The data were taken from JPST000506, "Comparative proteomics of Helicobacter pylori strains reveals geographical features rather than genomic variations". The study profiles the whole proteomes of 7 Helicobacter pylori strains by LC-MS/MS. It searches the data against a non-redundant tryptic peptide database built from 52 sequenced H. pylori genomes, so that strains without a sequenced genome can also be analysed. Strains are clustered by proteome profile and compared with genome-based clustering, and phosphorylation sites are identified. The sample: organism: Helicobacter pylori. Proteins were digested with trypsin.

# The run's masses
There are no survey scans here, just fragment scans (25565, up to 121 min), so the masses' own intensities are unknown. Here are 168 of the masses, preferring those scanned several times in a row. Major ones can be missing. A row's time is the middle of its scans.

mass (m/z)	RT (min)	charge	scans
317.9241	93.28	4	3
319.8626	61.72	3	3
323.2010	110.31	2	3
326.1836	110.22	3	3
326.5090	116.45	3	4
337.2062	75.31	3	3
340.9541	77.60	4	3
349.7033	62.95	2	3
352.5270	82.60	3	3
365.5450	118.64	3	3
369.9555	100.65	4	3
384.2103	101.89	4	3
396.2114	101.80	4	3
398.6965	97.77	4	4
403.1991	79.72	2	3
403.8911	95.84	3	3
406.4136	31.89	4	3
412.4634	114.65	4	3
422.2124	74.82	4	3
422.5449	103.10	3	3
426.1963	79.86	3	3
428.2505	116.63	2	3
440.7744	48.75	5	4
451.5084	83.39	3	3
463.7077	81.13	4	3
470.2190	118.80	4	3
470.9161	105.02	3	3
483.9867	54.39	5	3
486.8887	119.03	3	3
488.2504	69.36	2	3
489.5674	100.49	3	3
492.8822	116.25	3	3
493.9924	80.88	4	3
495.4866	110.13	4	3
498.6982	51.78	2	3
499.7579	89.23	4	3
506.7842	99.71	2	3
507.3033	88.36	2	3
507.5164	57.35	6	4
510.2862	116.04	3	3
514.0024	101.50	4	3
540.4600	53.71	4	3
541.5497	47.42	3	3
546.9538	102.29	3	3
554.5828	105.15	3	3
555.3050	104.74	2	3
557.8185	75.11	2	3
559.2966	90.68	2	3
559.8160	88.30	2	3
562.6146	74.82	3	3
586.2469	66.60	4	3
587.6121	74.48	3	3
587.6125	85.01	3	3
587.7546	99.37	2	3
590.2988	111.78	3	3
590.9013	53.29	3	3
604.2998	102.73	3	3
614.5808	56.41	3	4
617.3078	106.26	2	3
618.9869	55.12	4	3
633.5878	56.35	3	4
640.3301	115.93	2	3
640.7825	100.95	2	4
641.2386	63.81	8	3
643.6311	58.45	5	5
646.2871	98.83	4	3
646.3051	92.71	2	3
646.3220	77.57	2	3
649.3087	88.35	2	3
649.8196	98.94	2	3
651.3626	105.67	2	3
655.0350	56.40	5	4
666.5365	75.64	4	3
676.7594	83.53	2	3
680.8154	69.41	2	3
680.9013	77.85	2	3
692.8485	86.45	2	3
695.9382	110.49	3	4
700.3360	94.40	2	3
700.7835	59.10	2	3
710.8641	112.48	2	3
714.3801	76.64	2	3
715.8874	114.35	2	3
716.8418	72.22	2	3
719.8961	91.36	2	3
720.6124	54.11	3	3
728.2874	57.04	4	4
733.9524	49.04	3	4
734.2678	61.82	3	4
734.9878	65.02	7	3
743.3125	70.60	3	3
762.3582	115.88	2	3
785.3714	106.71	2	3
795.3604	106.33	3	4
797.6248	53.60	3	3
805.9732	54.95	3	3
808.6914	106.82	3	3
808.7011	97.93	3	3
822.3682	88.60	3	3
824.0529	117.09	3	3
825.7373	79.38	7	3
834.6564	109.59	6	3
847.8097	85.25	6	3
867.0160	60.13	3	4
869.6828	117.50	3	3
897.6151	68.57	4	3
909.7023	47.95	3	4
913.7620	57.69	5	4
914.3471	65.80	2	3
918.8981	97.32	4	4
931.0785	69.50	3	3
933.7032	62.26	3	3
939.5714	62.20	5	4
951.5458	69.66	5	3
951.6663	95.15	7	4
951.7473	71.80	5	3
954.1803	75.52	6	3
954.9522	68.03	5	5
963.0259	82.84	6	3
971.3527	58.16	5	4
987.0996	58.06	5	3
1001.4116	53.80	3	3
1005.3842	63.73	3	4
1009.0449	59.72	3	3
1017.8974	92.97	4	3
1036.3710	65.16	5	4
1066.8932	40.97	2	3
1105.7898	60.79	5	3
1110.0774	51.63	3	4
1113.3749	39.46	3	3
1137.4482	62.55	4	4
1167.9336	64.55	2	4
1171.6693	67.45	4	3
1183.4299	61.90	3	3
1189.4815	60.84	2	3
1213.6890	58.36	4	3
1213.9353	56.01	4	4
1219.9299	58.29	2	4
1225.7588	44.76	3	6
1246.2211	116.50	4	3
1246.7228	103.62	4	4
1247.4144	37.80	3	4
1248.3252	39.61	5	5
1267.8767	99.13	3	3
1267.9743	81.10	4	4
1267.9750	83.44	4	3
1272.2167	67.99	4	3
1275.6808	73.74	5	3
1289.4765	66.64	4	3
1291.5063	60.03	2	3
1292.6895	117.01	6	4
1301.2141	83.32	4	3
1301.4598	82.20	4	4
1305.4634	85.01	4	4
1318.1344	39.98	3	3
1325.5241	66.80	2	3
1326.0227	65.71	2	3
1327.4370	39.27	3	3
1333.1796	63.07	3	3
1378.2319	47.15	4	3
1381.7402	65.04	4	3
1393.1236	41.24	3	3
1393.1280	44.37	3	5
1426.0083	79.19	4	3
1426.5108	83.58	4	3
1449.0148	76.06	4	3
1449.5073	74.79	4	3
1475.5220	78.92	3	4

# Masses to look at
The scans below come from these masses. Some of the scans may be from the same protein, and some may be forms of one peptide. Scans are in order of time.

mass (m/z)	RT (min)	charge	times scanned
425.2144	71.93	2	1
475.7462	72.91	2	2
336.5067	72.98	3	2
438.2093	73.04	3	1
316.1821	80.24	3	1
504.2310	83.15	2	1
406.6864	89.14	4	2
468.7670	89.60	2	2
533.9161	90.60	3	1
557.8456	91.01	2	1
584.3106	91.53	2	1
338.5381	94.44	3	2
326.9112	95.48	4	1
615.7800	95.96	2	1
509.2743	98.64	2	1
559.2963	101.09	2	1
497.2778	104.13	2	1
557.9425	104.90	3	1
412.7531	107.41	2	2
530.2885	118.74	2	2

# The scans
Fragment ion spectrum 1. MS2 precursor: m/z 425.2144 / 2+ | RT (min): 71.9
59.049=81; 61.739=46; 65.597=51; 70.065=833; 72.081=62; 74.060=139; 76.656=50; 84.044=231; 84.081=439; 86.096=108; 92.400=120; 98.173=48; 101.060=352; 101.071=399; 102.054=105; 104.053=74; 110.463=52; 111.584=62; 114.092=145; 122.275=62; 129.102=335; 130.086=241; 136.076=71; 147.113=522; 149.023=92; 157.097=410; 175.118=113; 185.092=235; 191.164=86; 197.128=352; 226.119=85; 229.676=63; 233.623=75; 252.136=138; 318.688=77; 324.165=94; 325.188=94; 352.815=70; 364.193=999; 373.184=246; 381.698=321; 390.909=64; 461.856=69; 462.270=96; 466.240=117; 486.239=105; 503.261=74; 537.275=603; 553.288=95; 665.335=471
Leading candidate: SPQAYQR
Probability correct: 95%
Source protein: UPF0323 lipoprotein HP_0232 (HP_0232, O25018) (or a close relative)
Annotation: 70.065 imm. P, 537.275 y4, 665.335 y5, 157.097 a2, 101.071 imm. Q, 381.698 y6++, 373.184 y6-NH3++, 185.092 b2, 84.044 imm. Q-NH3, 466.240 y3, 175.118 y1, 136.076 imm. Y

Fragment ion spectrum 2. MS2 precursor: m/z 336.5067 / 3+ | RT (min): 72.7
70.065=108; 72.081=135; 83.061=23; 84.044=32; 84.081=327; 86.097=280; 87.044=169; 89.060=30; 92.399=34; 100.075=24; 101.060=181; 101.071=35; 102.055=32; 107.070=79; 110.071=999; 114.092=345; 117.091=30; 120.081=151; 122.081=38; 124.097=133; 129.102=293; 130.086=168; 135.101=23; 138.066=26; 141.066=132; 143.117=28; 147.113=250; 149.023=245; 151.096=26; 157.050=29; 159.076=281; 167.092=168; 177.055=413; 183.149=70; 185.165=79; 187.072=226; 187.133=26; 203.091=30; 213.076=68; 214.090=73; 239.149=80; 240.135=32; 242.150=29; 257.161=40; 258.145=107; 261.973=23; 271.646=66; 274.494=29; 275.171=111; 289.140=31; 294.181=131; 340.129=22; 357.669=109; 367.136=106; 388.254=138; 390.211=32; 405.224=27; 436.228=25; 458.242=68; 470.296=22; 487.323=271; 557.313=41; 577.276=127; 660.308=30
Leading candidate: HPIH[+57.0215]GDFK
Probability correct: 35%
Also possible: [+57.0215]-HPIHGDFK (5%)
Positional isomers that this scan does not fully resolve.
Source protein: 2-oxoglutarate synthase subunit alpha (BIZ48_02815, A0A0K9MSJ2), if the peptide is right
Annotation (best match): 110.071 imm. H, 84.081 imm. K-NH3, 129.102 y1-H2O, 86.097 imm. L/I, 147.113 y1, 130.086 y1-NH3, 120.081 imm. F, 294.181 y2, 577.276 int(PIH[+57.0215]GD), 357.669 b6++, 70.065 imm. P, 367.136 int(H[+57.0215]GD), 271.646 b4++, 660.308 y5, 405.224 int(PIH[+57.0215])

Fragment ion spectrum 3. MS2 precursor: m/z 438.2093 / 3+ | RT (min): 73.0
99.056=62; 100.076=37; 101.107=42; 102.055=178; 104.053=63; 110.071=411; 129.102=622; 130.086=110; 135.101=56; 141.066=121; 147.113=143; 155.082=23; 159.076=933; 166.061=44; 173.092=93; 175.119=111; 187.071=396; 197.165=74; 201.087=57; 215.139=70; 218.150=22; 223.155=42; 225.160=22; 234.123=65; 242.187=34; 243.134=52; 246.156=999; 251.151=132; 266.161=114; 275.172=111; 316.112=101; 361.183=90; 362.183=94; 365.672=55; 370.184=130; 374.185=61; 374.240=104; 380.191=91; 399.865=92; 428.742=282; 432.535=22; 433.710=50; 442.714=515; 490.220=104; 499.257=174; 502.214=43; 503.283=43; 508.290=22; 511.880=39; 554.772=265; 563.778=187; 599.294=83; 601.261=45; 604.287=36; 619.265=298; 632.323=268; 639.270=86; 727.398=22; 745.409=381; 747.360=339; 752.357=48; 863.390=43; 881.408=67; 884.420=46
Leading candidate: DAELHKEEDAR
Probability correct: 99%
Source protein: a variant or close relative of Chaperone protein DnaK (dnaK, P55994)
Annotation: 246.156 y2, 159.076 a2, 442.714 y7++, 110.071 imm. H, 187.071 b2, 747.360 y6, 619.265 y5, 554.772 y9-H2O++, 563.778 y9++, 102.055 imm. E, 499.257 y8++, 251.151 int(LH), 266.161 int(HK), 175.119 y1, 490.220 y4, 316.112 b3, 362.183 int(ELH-H2O), 173.092 int(AE-CO), 399.865 y10+++, 380.191 int(ELH), 361.183 y3, 599.294 y10++, 215.139 int(EL-CO), 374.185 y6++, 201.087 int(AE), 365.672 y6-NH3++, 243.134 int(EL), 433.710 y7-H2O++, 884.420 y7, 601.261 y5-H2O, 502.214 int(KEED), 101.107 imm. K, 223.155 int(LH-CO), 508.290 int(ELHK), 432.535 precursor-NH3+++

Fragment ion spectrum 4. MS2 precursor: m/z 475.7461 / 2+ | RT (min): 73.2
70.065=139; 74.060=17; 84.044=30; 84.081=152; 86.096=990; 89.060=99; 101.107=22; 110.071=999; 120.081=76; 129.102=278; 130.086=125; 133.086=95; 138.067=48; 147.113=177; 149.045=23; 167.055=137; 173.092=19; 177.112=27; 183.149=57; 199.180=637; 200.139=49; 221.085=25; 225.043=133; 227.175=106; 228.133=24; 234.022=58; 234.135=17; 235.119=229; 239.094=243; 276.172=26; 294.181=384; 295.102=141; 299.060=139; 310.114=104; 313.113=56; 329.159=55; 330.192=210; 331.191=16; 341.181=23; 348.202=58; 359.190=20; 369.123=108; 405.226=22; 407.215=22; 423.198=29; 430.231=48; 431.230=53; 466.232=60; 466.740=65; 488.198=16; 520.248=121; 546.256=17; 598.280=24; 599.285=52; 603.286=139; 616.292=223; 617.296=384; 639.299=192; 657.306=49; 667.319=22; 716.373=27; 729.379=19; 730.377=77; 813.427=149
Leading candidate: HPIHGDFK
Probability correct: 99%
Source protein: 2-oxoglutarate synthase subunit alpha (BIZ48_02815, A0A0K9MSJ2)
Annotation: 110.071 imm. H, 86.096 imm. L/I, 294.181 y2, 129.102 y1-H2O, 235.119 b2, 330.192 b3-H2O, 639.299 b6-H2O, 147.113 y1, 84.081 imm. K-NH3, 813.427 y7, 70.065 imm. P, 603.286 y5, 130.086 y1-NH3, 520.248 int(PIHGD), 310.114 int(HGD), 120.081 imm. F, 466.740 precursor-H2O++, 466.232 y4, 348.202 b3, 329.159 b6++, 657.306 b6, 423.198 int(IHGD), 716.373 y6, 276.172 y2-H2O, 407.215 y7++, 667.319 int(PIHGDF), 405.226 int(PIHG), 101.107 imm. K

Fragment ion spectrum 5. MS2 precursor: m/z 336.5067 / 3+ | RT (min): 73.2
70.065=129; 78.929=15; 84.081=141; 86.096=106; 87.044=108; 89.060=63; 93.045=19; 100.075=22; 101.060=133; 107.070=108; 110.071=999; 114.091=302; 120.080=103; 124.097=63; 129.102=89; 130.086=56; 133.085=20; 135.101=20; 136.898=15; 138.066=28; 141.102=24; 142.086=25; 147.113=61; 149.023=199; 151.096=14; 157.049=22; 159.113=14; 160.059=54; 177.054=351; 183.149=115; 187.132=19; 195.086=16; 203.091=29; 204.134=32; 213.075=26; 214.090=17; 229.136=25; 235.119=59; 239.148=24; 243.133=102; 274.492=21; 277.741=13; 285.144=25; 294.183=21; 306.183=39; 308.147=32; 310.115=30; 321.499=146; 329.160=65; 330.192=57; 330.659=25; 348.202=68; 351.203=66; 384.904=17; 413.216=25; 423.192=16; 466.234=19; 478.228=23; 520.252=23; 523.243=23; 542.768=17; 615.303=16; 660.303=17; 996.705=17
Leading candidate: HPIHGD[+57.0215]FK
Probability correct: 35%
Also possible: HPIH[+57.0215]GDFK (10%)
Positional isomers that this scan does not fully resolve.
Source protein: 2-oxoglutarate synthase subunit alpha (BIZ48_02815, A0A0K9MSJ2), if the peptide is right
Annotation (best match): 110.071 imm. H, 84.081 imm. K-NH3, 70.065 imm. P, 86.096 imm. L/I, 120.080 imm. F, 243.133 b4++, 129.102 y1-H2O, 348.202 b3, 147.113 y1, 235.119 b2, 330.192 b3-H2O, 130.086 y1-NH3, 330.659 y5++, 523.243 y4, 294.183 y2, 466.234 y3, 660.303 y5, 195.086 int(HG)

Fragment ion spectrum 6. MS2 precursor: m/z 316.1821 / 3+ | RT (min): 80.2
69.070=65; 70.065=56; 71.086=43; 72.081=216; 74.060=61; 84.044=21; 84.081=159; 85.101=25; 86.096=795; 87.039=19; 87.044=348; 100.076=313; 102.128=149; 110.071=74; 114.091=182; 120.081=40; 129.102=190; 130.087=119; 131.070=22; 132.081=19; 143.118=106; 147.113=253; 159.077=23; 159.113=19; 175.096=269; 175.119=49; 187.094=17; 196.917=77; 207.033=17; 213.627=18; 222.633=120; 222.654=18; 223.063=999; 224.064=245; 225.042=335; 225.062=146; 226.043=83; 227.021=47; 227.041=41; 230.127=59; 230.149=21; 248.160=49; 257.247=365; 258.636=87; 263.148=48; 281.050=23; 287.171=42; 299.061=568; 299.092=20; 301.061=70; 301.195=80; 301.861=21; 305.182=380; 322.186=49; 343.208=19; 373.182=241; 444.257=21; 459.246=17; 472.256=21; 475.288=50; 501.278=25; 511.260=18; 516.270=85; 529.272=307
Leading candidate: TRDVGIGTK
Probability correct: 90%
Source protein: Cytochrome C biogenesis protein CcsA (C2R72_00820, A0A2T6VX95)
Annotation: 86.096 imm. L/I, 305.182 y3, 529.272 b5, 147.113 y1, 373.182 b3, 72.081 imm. V, 129.102 y1-H2O, 84.081 imm. K-NH3, 130.087 y1-NH3, 74.060 y1++, 475.288 y5, 248.160 y2, 287.171 y3-H2O, 501.278 a5, 230.149 y2-H2O, 511.260 b5-H2O, 187.094 b3++

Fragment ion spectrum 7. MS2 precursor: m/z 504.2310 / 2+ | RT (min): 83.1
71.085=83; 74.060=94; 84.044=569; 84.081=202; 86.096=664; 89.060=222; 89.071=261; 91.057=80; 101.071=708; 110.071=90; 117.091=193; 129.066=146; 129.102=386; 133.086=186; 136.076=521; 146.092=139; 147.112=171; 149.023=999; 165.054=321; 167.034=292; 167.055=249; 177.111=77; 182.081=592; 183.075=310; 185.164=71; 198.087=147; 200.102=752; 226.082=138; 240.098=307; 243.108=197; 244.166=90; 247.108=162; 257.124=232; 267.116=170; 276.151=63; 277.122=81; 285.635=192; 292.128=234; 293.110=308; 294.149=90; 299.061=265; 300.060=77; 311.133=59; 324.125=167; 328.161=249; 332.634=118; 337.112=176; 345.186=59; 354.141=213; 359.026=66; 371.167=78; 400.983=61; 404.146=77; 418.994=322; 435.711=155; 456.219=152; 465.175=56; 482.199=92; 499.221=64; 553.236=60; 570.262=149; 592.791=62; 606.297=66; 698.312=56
Leading candidate: AQQQNQQY
Probability correct: 98%
Source protein: Nickel transporter (C2R92_06145, A0A1V3ATT7)
Annotation: 200.102 b2, 101.071 imm. Q, 182.081 y1, 84.044 imm. Q-NH3, 136.076 imm. Y, 183.075 b2-NH3, 293.110 y2-NH3, 328.161 b3, 292.128 y2-H2O, 456.219 b4, 570.262 b5, 371.167 int(QQN), 499.221 int(QQQN), 553.236 b5-NH3, 311.133 b3-NH3

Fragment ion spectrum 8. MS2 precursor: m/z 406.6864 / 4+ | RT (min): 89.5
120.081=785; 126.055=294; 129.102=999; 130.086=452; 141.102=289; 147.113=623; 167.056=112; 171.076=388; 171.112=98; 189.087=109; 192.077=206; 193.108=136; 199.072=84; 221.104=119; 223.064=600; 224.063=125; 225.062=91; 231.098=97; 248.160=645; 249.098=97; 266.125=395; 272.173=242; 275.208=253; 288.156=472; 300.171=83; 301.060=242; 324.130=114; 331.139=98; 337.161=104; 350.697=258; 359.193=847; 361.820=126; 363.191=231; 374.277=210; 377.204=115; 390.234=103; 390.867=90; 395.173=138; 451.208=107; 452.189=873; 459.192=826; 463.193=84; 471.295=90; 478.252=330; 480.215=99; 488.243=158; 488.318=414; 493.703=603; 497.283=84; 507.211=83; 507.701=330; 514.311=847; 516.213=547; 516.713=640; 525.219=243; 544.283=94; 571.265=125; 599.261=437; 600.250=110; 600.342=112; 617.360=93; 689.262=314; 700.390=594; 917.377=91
Leading candidate: ESSEHHLDNPTETK
Probability correct: 90%
Source protein: a variant or close relative of Cag pathogenicity island protein 7 (cag7, A0A2Z5VEQ1)
Annotation: 129.102 y1-H2O, 359.193 y3-H2O, 459.192 b8-H2O++, 248.160 y2, 516.713 b9-H2O++ 13C, 147.113 y1, 516.213 b9-H2O++, 288.156 y5++, 130.086 y1-NH3, 478.252 y4, 689.262 b6-H2O, 525.219 b9++, 377.204 y3, 189.087 a2, 917.377 b8-H2O, 199.072 b2-H2O

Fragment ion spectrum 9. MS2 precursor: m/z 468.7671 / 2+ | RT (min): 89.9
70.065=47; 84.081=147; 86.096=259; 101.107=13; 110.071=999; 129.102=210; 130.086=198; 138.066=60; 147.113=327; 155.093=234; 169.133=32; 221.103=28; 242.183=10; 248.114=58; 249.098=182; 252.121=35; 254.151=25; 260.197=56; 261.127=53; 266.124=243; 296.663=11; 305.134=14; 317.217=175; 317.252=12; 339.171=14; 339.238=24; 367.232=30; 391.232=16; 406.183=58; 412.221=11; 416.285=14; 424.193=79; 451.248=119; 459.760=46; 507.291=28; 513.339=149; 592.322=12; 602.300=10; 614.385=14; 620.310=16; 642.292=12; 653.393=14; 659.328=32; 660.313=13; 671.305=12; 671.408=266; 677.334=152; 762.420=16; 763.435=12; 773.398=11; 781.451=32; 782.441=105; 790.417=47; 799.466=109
Leading candidate: HQGTPVGLK
Probability correct: 99%
Source protein: Large ribosomal subunit protein bL25 (rplY, A0A1V3B3I8)
Annotation: 110.071 imm. H, 147.113 y1, 671.408 y7, 86.096 imm. L/I, 266.124 b2, 129.102 y1-H2O, 130.086 y1-NH3, 249.098 b2-NH3, 317.217 y3, 677.334 b7, 513.339 y5, 84.081 imm. K-NH3, 799.466 y8, 782.441 y8-NH3, 424.193 b4, 248.114 b2-H2O, 406.183 b4-H2O, 260.197 y2, 261.127 b5++, 790.417 b8, 70.065 imm. P, 459.760 precursor-H2O++, 252.121 b5-H2O++, 659.328 b7-H2O, 781.451 y8-H2O, 367.232 int(PVGL), 254.151 int(PVG), 391.232 y8-H2O++, 762.420 a8, 620.310 b6, 416.285 y4, 653.393 y7-H2O, 339.171 b7++, 614.385 y6, 305.134 b3-H2O, 101.107 imm. K, 660.313 b7-NH3, 592.322 a6, 773.398 b8-NH3, 602.300 b6-H2O

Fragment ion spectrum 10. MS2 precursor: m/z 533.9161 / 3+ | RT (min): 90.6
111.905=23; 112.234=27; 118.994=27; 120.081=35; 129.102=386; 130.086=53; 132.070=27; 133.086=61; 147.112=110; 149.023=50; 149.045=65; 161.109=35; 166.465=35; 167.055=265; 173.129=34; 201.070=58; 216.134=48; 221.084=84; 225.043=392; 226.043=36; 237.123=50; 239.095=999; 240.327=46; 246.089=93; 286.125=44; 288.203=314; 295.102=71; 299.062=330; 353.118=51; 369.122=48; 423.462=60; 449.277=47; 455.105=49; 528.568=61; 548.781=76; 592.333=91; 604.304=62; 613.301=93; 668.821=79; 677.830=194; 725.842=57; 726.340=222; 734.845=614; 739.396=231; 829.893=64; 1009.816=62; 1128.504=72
Leading candidate: MNEENDKFETSKK
Probability correct: 98%
Source protein: Cag pathogenicity island protein 7 (cag7, A0A2Z5VEQ1)
Annotation: 734.845 y12++, 129.102 y1-H2O, 739.396 y6, 726.340 y12-NH3++, 677.830 y11++, 147.112 y1, 613.301 y10++, 246.089 b2, 592.333 y5, 668.821 y11-H2O++, 548.781 y9++, 604.304 y10-H2O++, 725.842 y12-H2O++, 130.086 y1-NH3, 120.081 imm. F

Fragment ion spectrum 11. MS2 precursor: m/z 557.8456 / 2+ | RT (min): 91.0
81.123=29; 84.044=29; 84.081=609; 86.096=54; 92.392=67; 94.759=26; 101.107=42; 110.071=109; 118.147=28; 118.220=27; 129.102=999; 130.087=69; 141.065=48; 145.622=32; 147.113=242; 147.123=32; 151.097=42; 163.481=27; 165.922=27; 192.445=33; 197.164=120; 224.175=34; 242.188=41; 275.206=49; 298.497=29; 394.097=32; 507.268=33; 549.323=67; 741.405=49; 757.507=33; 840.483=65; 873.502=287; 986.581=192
Leading candidate: KLLEQEVKK
Probability correct: 90%
Source protein: Cag pathogenicity island protein 7 (cag7, A0A2Z5VEQ1)
Annotation: 129.102 y1-H2O, 84.081 imm. K-NH3, 873.502 y7, 147.113 y1, 986.581 y8, 130.087 y1-NH3, 549.323 precursor-NH3++, 840.483 b7, 86.096 imm. L/I, 275.206 y2, 741.405 b6, 101.107 a1, 242.188 b2, 224.175 b2-H2O, 84.044 imm. E-H2O

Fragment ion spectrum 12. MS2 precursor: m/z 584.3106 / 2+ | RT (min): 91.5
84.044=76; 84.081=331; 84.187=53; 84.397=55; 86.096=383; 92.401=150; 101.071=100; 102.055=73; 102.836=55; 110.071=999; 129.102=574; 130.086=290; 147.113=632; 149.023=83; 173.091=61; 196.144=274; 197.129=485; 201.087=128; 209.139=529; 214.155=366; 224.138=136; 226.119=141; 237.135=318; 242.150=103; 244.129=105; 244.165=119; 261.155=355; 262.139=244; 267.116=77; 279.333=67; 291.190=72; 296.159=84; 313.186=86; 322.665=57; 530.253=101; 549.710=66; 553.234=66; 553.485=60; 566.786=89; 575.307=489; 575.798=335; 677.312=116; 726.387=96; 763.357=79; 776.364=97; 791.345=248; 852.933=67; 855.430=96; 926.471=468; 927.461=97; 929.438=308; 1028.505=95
Leading candidate: QLAETNHLNK
Probability correct: 98%
Source protein: Laminin subunit alpha-2 (HPKE_12470, A0A7G1HNT9)
Annotation: 110.071 imm. H, 147.113 y1, 129.102 y1-H2O, 575.307 precursor-H2O++, 926.471 y8, 86.096 imm. L/I, 214.155 a2, 261.155 y2, 575.798 precursor-NH3++, 84.081 imm. K-NH3, 130.086 y1-NH3, 224.138 b2-H2O, 201.087 int(AE), 244.129 y2-NH3, 242.150 b2, 101.071 a1, 776.364 b7-H2O, 855.430 y7, 726.387 y6, 313.186 b3, 296.159 b3-NH3, 84.044 imm. E-H2O, 102.055 imm. E, 173.091 int(AE-CO)

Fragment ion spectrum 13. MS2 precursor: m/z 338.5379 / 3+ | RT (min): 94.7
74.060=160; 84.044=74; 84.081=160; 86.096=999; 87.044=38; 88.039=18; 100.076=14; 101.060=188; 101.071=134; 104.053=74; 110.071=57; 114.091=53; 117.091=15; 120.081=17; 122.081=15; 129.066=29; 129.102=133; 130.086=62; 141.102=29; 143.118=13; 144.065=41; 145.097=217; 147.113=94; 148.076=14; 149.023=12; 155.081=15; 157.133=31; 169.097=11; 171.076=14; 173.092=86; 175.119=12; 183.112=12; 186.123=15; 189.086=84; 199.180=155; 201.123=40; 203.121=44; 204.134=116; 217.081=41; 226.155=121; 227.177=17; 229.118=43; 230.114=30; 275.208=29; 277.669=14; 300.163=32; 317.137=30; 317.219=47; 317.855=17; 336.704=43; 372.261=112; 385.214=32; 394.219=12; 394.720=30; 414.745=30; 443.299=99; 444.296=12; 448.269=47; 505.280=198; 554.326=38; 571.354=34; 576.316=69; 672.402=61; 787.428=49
Leading candidate: LLDTQAPKK
Probability correct: 99%
Source protein: DEAD-box ATP-dependent RNA helicase RhpA (rhpA, O25029)
Annotation: 86.096 imm. L/I, 74.060 y1++, 84.081 imm. K-NH3, 199.180 a2, 101.071 imm. Q, 129.102 y1-H2O, 226.155 int(PK), 372.261 y3, 443.299 y4, 147.113 y1, 189.086 int(DT-CO), 84.044 imm. Q-NH3, 130.086 y1-NH3, 672.402 y6, 787.428 y7, 229.118 int(LD), 336.704 y6++, 217.081 int(DT), 201.123 int(LD-CO), 554.326 y5-NH3, 571.354 y5, 385.214 y7-H2O++, 230.114 int(TQ), 141.102 int(AP-CO), 275.208 y2, 88.039 imm. D, 227.177 b2, 277.669 y5-NH3++, 394.219 y7++, 169.097 int(AP)

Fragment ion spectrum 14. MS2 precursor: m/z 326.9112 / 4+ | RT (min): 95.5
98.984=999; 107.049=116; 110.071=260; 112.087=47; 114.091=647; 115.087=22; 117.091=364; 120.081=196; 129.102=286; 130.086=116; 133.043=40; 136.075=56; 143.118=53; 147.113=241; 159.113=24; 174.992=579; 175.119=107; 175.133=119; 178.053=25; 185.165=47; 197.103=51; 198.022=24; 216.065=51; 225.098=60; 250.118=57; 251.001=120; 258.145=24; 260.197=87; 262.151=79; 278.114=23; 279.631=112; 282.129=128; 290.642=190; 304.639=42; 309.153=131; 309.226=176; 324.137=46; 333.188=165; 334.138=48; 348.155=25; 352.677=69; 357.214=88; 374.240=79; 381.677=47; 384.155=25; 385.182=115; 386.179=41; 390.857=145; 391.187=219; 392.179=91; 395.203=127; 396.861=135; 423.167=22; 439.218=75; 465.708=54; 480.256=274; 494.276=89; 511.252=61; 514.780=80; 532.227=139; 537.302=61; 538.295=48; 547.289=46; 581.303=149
Leading candidate: LKDEDSHFASR
Probability correct: 95%
Source protein: Chaperone protein HtpG (htpG, P56116)
Annotation: 480.256 y4, 110.071 imm. H, 120.081 imm. F, 333.188 y3, 532.227 y9++, 175.119 y1, 357.214 b3, 262.151 y2, 352.677 y6++, 465.708 y8-H2O++, 112.087 imm. R-NH3

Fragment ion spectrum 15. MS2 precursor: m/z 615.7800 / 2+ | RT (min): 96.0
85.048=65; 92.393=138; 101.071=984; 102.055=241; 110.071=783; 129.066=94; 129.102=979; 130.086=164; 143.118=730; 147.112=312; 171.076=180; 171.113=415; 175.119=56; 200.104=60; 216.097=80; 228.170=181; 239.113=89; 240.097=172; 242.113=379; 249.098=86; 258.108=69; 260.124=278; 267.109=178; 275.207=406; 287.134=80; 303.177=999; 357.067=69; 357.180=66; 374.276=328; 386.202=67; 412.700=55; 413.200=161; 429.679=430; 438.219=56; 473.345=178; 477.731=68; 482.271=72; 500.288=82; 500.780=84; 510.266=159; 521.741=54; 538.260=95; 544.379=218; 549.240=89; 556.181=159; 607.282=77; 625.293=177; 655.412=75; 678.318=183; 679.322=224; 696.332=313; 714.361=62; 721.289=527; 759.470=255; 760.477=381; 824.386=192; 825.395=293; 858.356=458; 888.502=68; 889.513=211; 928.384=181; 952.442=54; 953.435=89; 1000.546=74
Leading candidate: STALHGDMDQR
Probability correct: 99%
Source protein: DEAD-box ATP-dependent RNA helicase RhpA (rhpA, O25029)
Annotation: 303.177 y2, 101.071 imm. Q, 110.071 imm. H, 721.289 y6, 858.356 y7, 429.679 y7++, 242.113 b3-H2O, 260.124 b3, 928.384 b9, 171.076 b2-H2O, 510.266 b5, 953.435 y8-H2O, 549.240 y4, 482.271 a5, 175.119 y1, 521.741 y9++

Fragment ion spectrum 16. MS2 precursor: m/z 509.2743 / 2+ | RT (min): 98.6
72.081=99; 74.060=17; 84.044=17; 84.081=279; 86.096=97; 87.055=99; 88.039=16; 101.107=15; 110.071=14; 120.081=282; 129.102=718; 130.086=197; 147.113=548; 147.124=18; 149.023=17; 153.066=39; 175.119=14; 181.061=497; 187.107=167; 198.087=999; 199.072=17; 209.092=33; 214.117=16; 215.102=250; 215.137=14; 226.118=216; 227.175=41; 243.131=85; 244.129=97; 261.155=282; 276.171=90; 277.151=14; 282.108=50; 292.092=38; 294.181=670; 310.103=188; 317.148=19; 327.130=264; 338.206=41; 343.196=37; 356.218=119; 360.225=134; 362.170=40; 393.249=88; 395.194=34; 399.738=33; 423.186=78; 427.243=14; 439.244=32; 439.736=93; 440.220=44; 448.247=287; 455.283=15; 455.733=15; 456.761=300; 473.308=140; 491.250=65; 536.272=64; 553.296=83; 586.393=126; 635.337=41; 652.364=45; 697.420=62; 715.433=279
Leading candidate: no peptide assigned

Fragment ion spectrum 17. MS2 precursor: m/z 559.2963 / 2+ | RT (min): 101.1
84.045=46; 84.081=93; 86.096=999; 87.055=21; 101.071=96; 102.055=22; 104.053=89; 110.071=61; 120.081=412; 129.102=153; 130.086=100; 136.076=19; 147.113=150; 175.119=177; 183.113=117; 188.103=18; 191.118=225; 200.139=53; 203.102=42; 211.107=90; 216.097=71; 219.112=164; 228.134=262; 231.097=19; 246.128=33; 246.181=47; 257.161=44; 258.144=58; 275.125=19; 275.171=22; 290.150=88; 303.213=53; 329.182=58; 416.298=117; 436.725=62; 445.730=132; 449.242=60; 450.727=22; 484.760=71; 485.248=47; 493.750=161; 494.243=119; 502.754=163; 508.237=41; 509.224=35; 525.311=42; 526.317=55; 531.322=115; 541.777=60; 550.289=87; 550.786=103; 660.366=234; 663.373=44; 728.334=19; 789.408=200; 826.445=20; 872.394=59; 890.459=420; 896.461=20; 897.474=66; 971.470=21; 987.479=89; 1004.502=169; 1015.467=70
Leading candidate: INTEEDIKR
Probability correct: 99%
Source protein: Ribonucleoside-diphosphate reductase subunit alpha (nrdA, Q9ZLF9)
Annotation: 86.096 imm. L/I, 890.459 y7, 228.134 b2, 660.366 y5, 789.408 y6, 175.119 y1, 1004.502 y8, 502.754 y8++, 493.750 y8-H2O++, 445.730 y7++, 494.243 y8-NH3++, 416.298 y3, 531.322 y4, 550.786 precursor-NH3++, 84.081 imm. K-NH3, 211.107 b2-NH3, 987.479 y8-NH3, 550.289 precursor-H2O++, 216.097 int(NT), 436.725 y7-H2O++, 329.182 b3, 200.139 a2, 303.213 y2, 84.045 imm. E-H2O, 257.161 y4-H2O++, 203.102 int(TE-CO), 102.055 imm. E, 87.055 imm. N, 231.097 int(TE), 188.103 int(NT-CO)

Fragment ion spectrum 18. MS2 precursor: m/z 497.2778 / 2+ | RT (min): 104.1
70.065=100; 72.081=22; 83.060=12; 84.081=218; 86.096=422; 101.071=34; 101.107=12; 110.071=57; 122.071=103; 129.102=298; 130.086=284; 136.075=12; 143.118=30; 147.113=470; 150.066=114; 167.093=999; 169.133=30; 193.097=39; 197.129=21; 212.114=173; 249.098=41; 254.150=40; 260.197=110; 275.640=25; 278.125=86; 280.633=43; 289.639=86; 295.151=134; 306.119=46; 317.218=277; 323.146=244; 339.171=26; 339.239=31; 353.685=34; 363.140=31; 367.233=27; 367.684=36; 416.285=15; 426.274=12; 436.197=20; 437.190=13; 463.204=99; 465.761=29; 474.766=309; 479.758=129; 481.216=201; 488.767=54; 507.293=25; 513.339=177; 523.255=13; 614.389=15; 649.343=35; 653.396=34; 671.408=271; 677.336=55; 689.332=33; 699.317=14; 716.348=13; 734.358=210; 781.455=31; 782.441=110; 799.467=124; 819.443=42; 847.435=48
Against scan 9, the neutral mass is about 57.02 Da heavier. The peaks in common include that scan's y1, y2, y3, y4, y5, y6, y7 and y8. Moved by the same mass, divided by the ion's charge: scan 9's b2 to 323.146, b4 to 481.216, b5++ to 289.639, b6 to 677.336, b7 to 734.358.
Leading candidate: H[+57.0215]QGTPVGLK
Probability correct: 70%
Also possible: [+57.0215]-HQGTPVGLK (20%)
Positional isomers that this scan does not fully resolve.
Source protein: Large ribosomal subunit protein bL25 (rplY, A0A1V3B3I8)
Annotation (best match): 167.093 a1, 147.113 y1, 86.096 imm. L/I, 129.102 y1-H2O, 130.086 y1-NH3, 317.218 y3, 671.408 y7, 323.146 b2, 84.081 imm. K-NH3, 734.358 b7, 481.216 b4, 513.339 y5, 295.151 a2, 799.467 y8, 260.197 y2, 782.441 y8-NH3, 70.065 imm. P, 463.204 b4-H2O, 289.639 b5++, 110.071 imm. H, 677.336 b6, 488.767 precursor-NH3++, 847.435 b8, 306.119 b2-NH3, 280.633 b5-H2O++, 819.443 a8, 254.150 int(PVG), 367.684 b7++, 649.343 a6, 101.071 imm. Q, 653.396 y7-H2O, 781.455 y8-H2O, 363.140 b3-NH3, 169.133 int(PV-CO), 367.233 int(PVGL), 339.171 b6++, 72.081 imm. V, 197.129 int(PV), 614.389 y6, 416.285 y4, 716.348 b7-H2O, 101.107 imm. K

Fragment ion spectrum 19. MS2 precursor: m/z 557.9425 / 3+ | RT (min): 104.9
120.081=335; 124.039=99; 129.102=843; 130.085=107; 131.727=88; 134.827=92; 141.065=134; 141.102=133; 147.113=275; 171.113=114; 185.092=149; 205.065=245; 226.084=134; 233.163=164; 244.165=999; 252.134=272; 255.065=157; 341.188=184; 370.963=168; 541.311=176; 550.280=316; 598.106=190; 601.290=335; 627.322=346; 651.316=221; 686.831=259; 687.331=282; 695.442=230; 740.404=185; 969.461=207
Leading candidate: LGEAMANK[+57.0215]NNAEQPK
Probability correct: 20%
Also possible: LGEAMANKNNAE[+57.0215]QPK (15%)
Positional isomers that this scan does not fully resolve.
Source protein: Chaperone protein DnaK (dnaK, P55994), if the peptide is right
Annotation (best match): 244.165 y2, 129.102 y1-H2O, 550.280 y9++, 687.331 y12++ 13C, 147.113 y1, 686.831 y12++, 651.316 y11++, 171.113 b2, 130.085 y1-NH3

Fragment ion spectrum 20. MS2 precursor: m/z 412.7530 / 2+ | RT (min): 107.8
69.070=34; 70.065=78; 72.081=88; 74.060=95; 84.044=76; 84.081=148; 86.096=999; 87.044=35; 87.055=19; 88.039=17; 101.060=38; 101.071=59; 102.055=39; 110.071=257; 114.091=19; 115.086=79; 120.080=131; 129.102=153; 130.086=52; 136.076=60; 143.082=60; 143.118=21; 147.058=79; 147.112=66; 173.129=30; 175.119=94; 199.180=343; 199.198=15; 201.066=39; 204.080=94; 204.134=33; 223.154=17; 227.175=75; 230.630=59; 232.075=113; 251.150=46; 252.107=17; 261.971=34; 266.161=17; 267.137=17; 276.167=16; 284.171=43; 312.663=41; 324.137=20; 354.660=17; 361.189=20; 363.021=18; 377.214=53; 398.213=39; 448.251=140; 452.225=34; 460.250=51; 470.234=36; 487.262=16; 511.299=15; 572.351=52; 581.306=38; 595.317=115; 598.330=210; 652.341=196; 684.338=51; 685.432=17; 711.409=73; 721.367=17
Leading candidate: ILSINHK
Probability correct: 95%
Source protein: Putative zinc metalloprotease HP_0258 (HP_0258, P56136)
Annotation: 86.096 imm. L/I, 199.180 a2, 110.071 imm. H, 598.330 y5, 129.102 y1-H2O, 84.081 imm. K-NH3, 227.175 b2, 711.409 y6, 147.112 y1, 130.086 y1-NH3, 284.171 y2, 398.213 y3, 581.306 y5-NH3, 452.225 int(SINH), 87.055 imm. N, 266.161 y2-H2O, 252.107 int(NH), 511.299 y4

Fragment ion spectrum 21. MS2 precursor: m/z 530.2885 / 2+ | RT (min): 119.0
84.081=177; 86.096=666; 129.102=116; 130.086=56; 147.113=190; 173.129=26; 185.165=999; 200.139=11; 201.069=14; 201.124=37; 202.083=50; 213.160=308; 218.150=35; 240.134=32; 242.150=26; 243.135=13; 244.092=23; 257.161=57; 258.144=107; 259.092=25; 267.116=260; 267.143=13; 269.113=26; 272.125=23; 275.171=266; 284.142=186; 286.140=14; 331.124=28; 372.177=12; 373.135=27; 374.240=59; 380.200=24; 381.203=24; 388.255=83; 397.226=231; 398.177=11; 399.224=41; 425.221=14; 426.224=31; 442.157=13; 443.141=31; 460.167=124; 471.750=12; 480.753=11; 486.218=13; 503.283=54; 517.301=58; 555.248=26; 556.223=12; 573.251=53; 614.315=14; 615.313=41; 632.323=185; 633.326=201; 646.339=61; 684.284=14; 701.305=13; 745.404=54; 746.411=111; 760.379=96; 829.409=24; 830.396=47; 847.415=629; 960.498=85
Leading candidate: VLSNEEIQK
Probability correct: 99%
Source protein: UPF0323 lipoprotein HP_0232 (HP_0232, O25018) (or a close relative)
Annotation: 185.165 a2, 86.096 imm. L/I, 847.415 y7, 213.160 b2, 275.171 y2, 147.113 y1, 84.081 imm. K-NH3, 460.167 int(SNEE), 129.102 y1-H2O, 258.144 y2-NH3, 760.379 y6, 960.498 y8, 388.255 y3, 646.339 y5, 517.301 y4, 257.161 y2-H2O, 130.086 y1-NH3, 202.083 int(SN), 830.396 y7-NH3, 201.124 int(LS), 331.124 int(SNE), 373.135 int(NEE), 242.150 int(IQ), 173.129 int(LS-CO), 259.092 int(EE), 829.409 y7-H2O, 244.092 int(NE), 243.135 int(EI), 486.218 int(NEEI), 471.750 y8-H2O++, 372.177 int(EEI), 480.753 y8++

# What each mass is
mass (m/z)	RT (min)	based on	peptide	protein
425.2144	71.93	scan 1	SPQAYQR	HP_0232 (or a close relative)
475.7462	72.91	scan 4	HPIHGDFK	2-oxoglutarate synthase subunit alpha (A0A0K9MSJ2)
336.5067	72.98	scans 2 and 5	HPIH[+57.0215]GDFK (only a guess)	2-oxoglutarate synthase subunit alpha (A0A0K9MSJ2), if the peptide is right
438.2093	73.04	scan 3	DAELHKEEDAR	a variant or close relative of dnaK
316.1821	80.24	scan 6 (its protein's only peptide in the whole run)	TRDVGIGTK	Cytochrome C biogenesis protein CcsA (A0A2T6VX95) (rests on one peptide)
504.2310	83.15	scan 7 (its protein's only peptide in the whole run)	AQQQNQQY	Nickel transporter (A0A1V3ATT7) (rests on one peptide)
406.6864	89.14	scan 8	ESSEHHLDNPTETK	a variant or close relative of cag7
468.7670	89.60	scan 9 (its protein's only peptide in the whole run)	HQGTPVGLK	rplY (rests on one peptide)
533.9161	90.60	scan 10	MNEENDKFETSKK	cag7
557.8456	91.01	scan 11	KLLEQEVKK	cag7
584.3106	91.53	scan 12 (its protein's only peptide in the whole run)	QLAETNHLNK	Laminin subunit alpha-2 (A0A7G1HNT9) (rests on one peptide)
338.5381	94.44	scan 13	LLDTQAPKK	rhpA
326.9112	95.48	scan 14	LKDEDSHFASR	htpG
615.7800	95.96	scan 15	STALHGDMDQR	rhpA
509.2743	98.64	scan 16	unknown	-
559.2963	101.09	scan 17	INTEEDIKR	nrdA
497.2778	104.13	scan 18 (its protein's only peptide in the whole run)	H[+57.0215]QGTPVGLK (site uncertain)	rplY (rests on one peptide)
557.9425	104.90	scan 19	LGEAMANK[+57.0215]NNAEQPK (only a guess)	dnaK, if the peptide is right
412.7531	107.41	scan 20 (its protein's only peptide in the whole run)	ILSINHK	HP_0258 (rests on one peptide)
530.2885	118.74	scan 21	VLSNEEIQK	HP_0232 (or a close relative)

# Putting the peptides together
- Scans 1 and 21: 2 peptides of UPF0323 lipoprotein HP_0232 (HP_0232, O25018). These scans cover residues 86-94 and 163-169 of its 215 residues. Each could also come from a close relative.
- Scans 8, 10 and 11: 3 peptides of Cag pathogenicity island protein 7 (cag7, A0A2Z5VEQ1) or of its close relatives.
- Scans 13 and 15: 2 peptides of DEAD-box ATP-dependent RNA helicase RhpA (rhpA, O25029). These scans cover residues 251-259 and 284-294 of its 492 residues.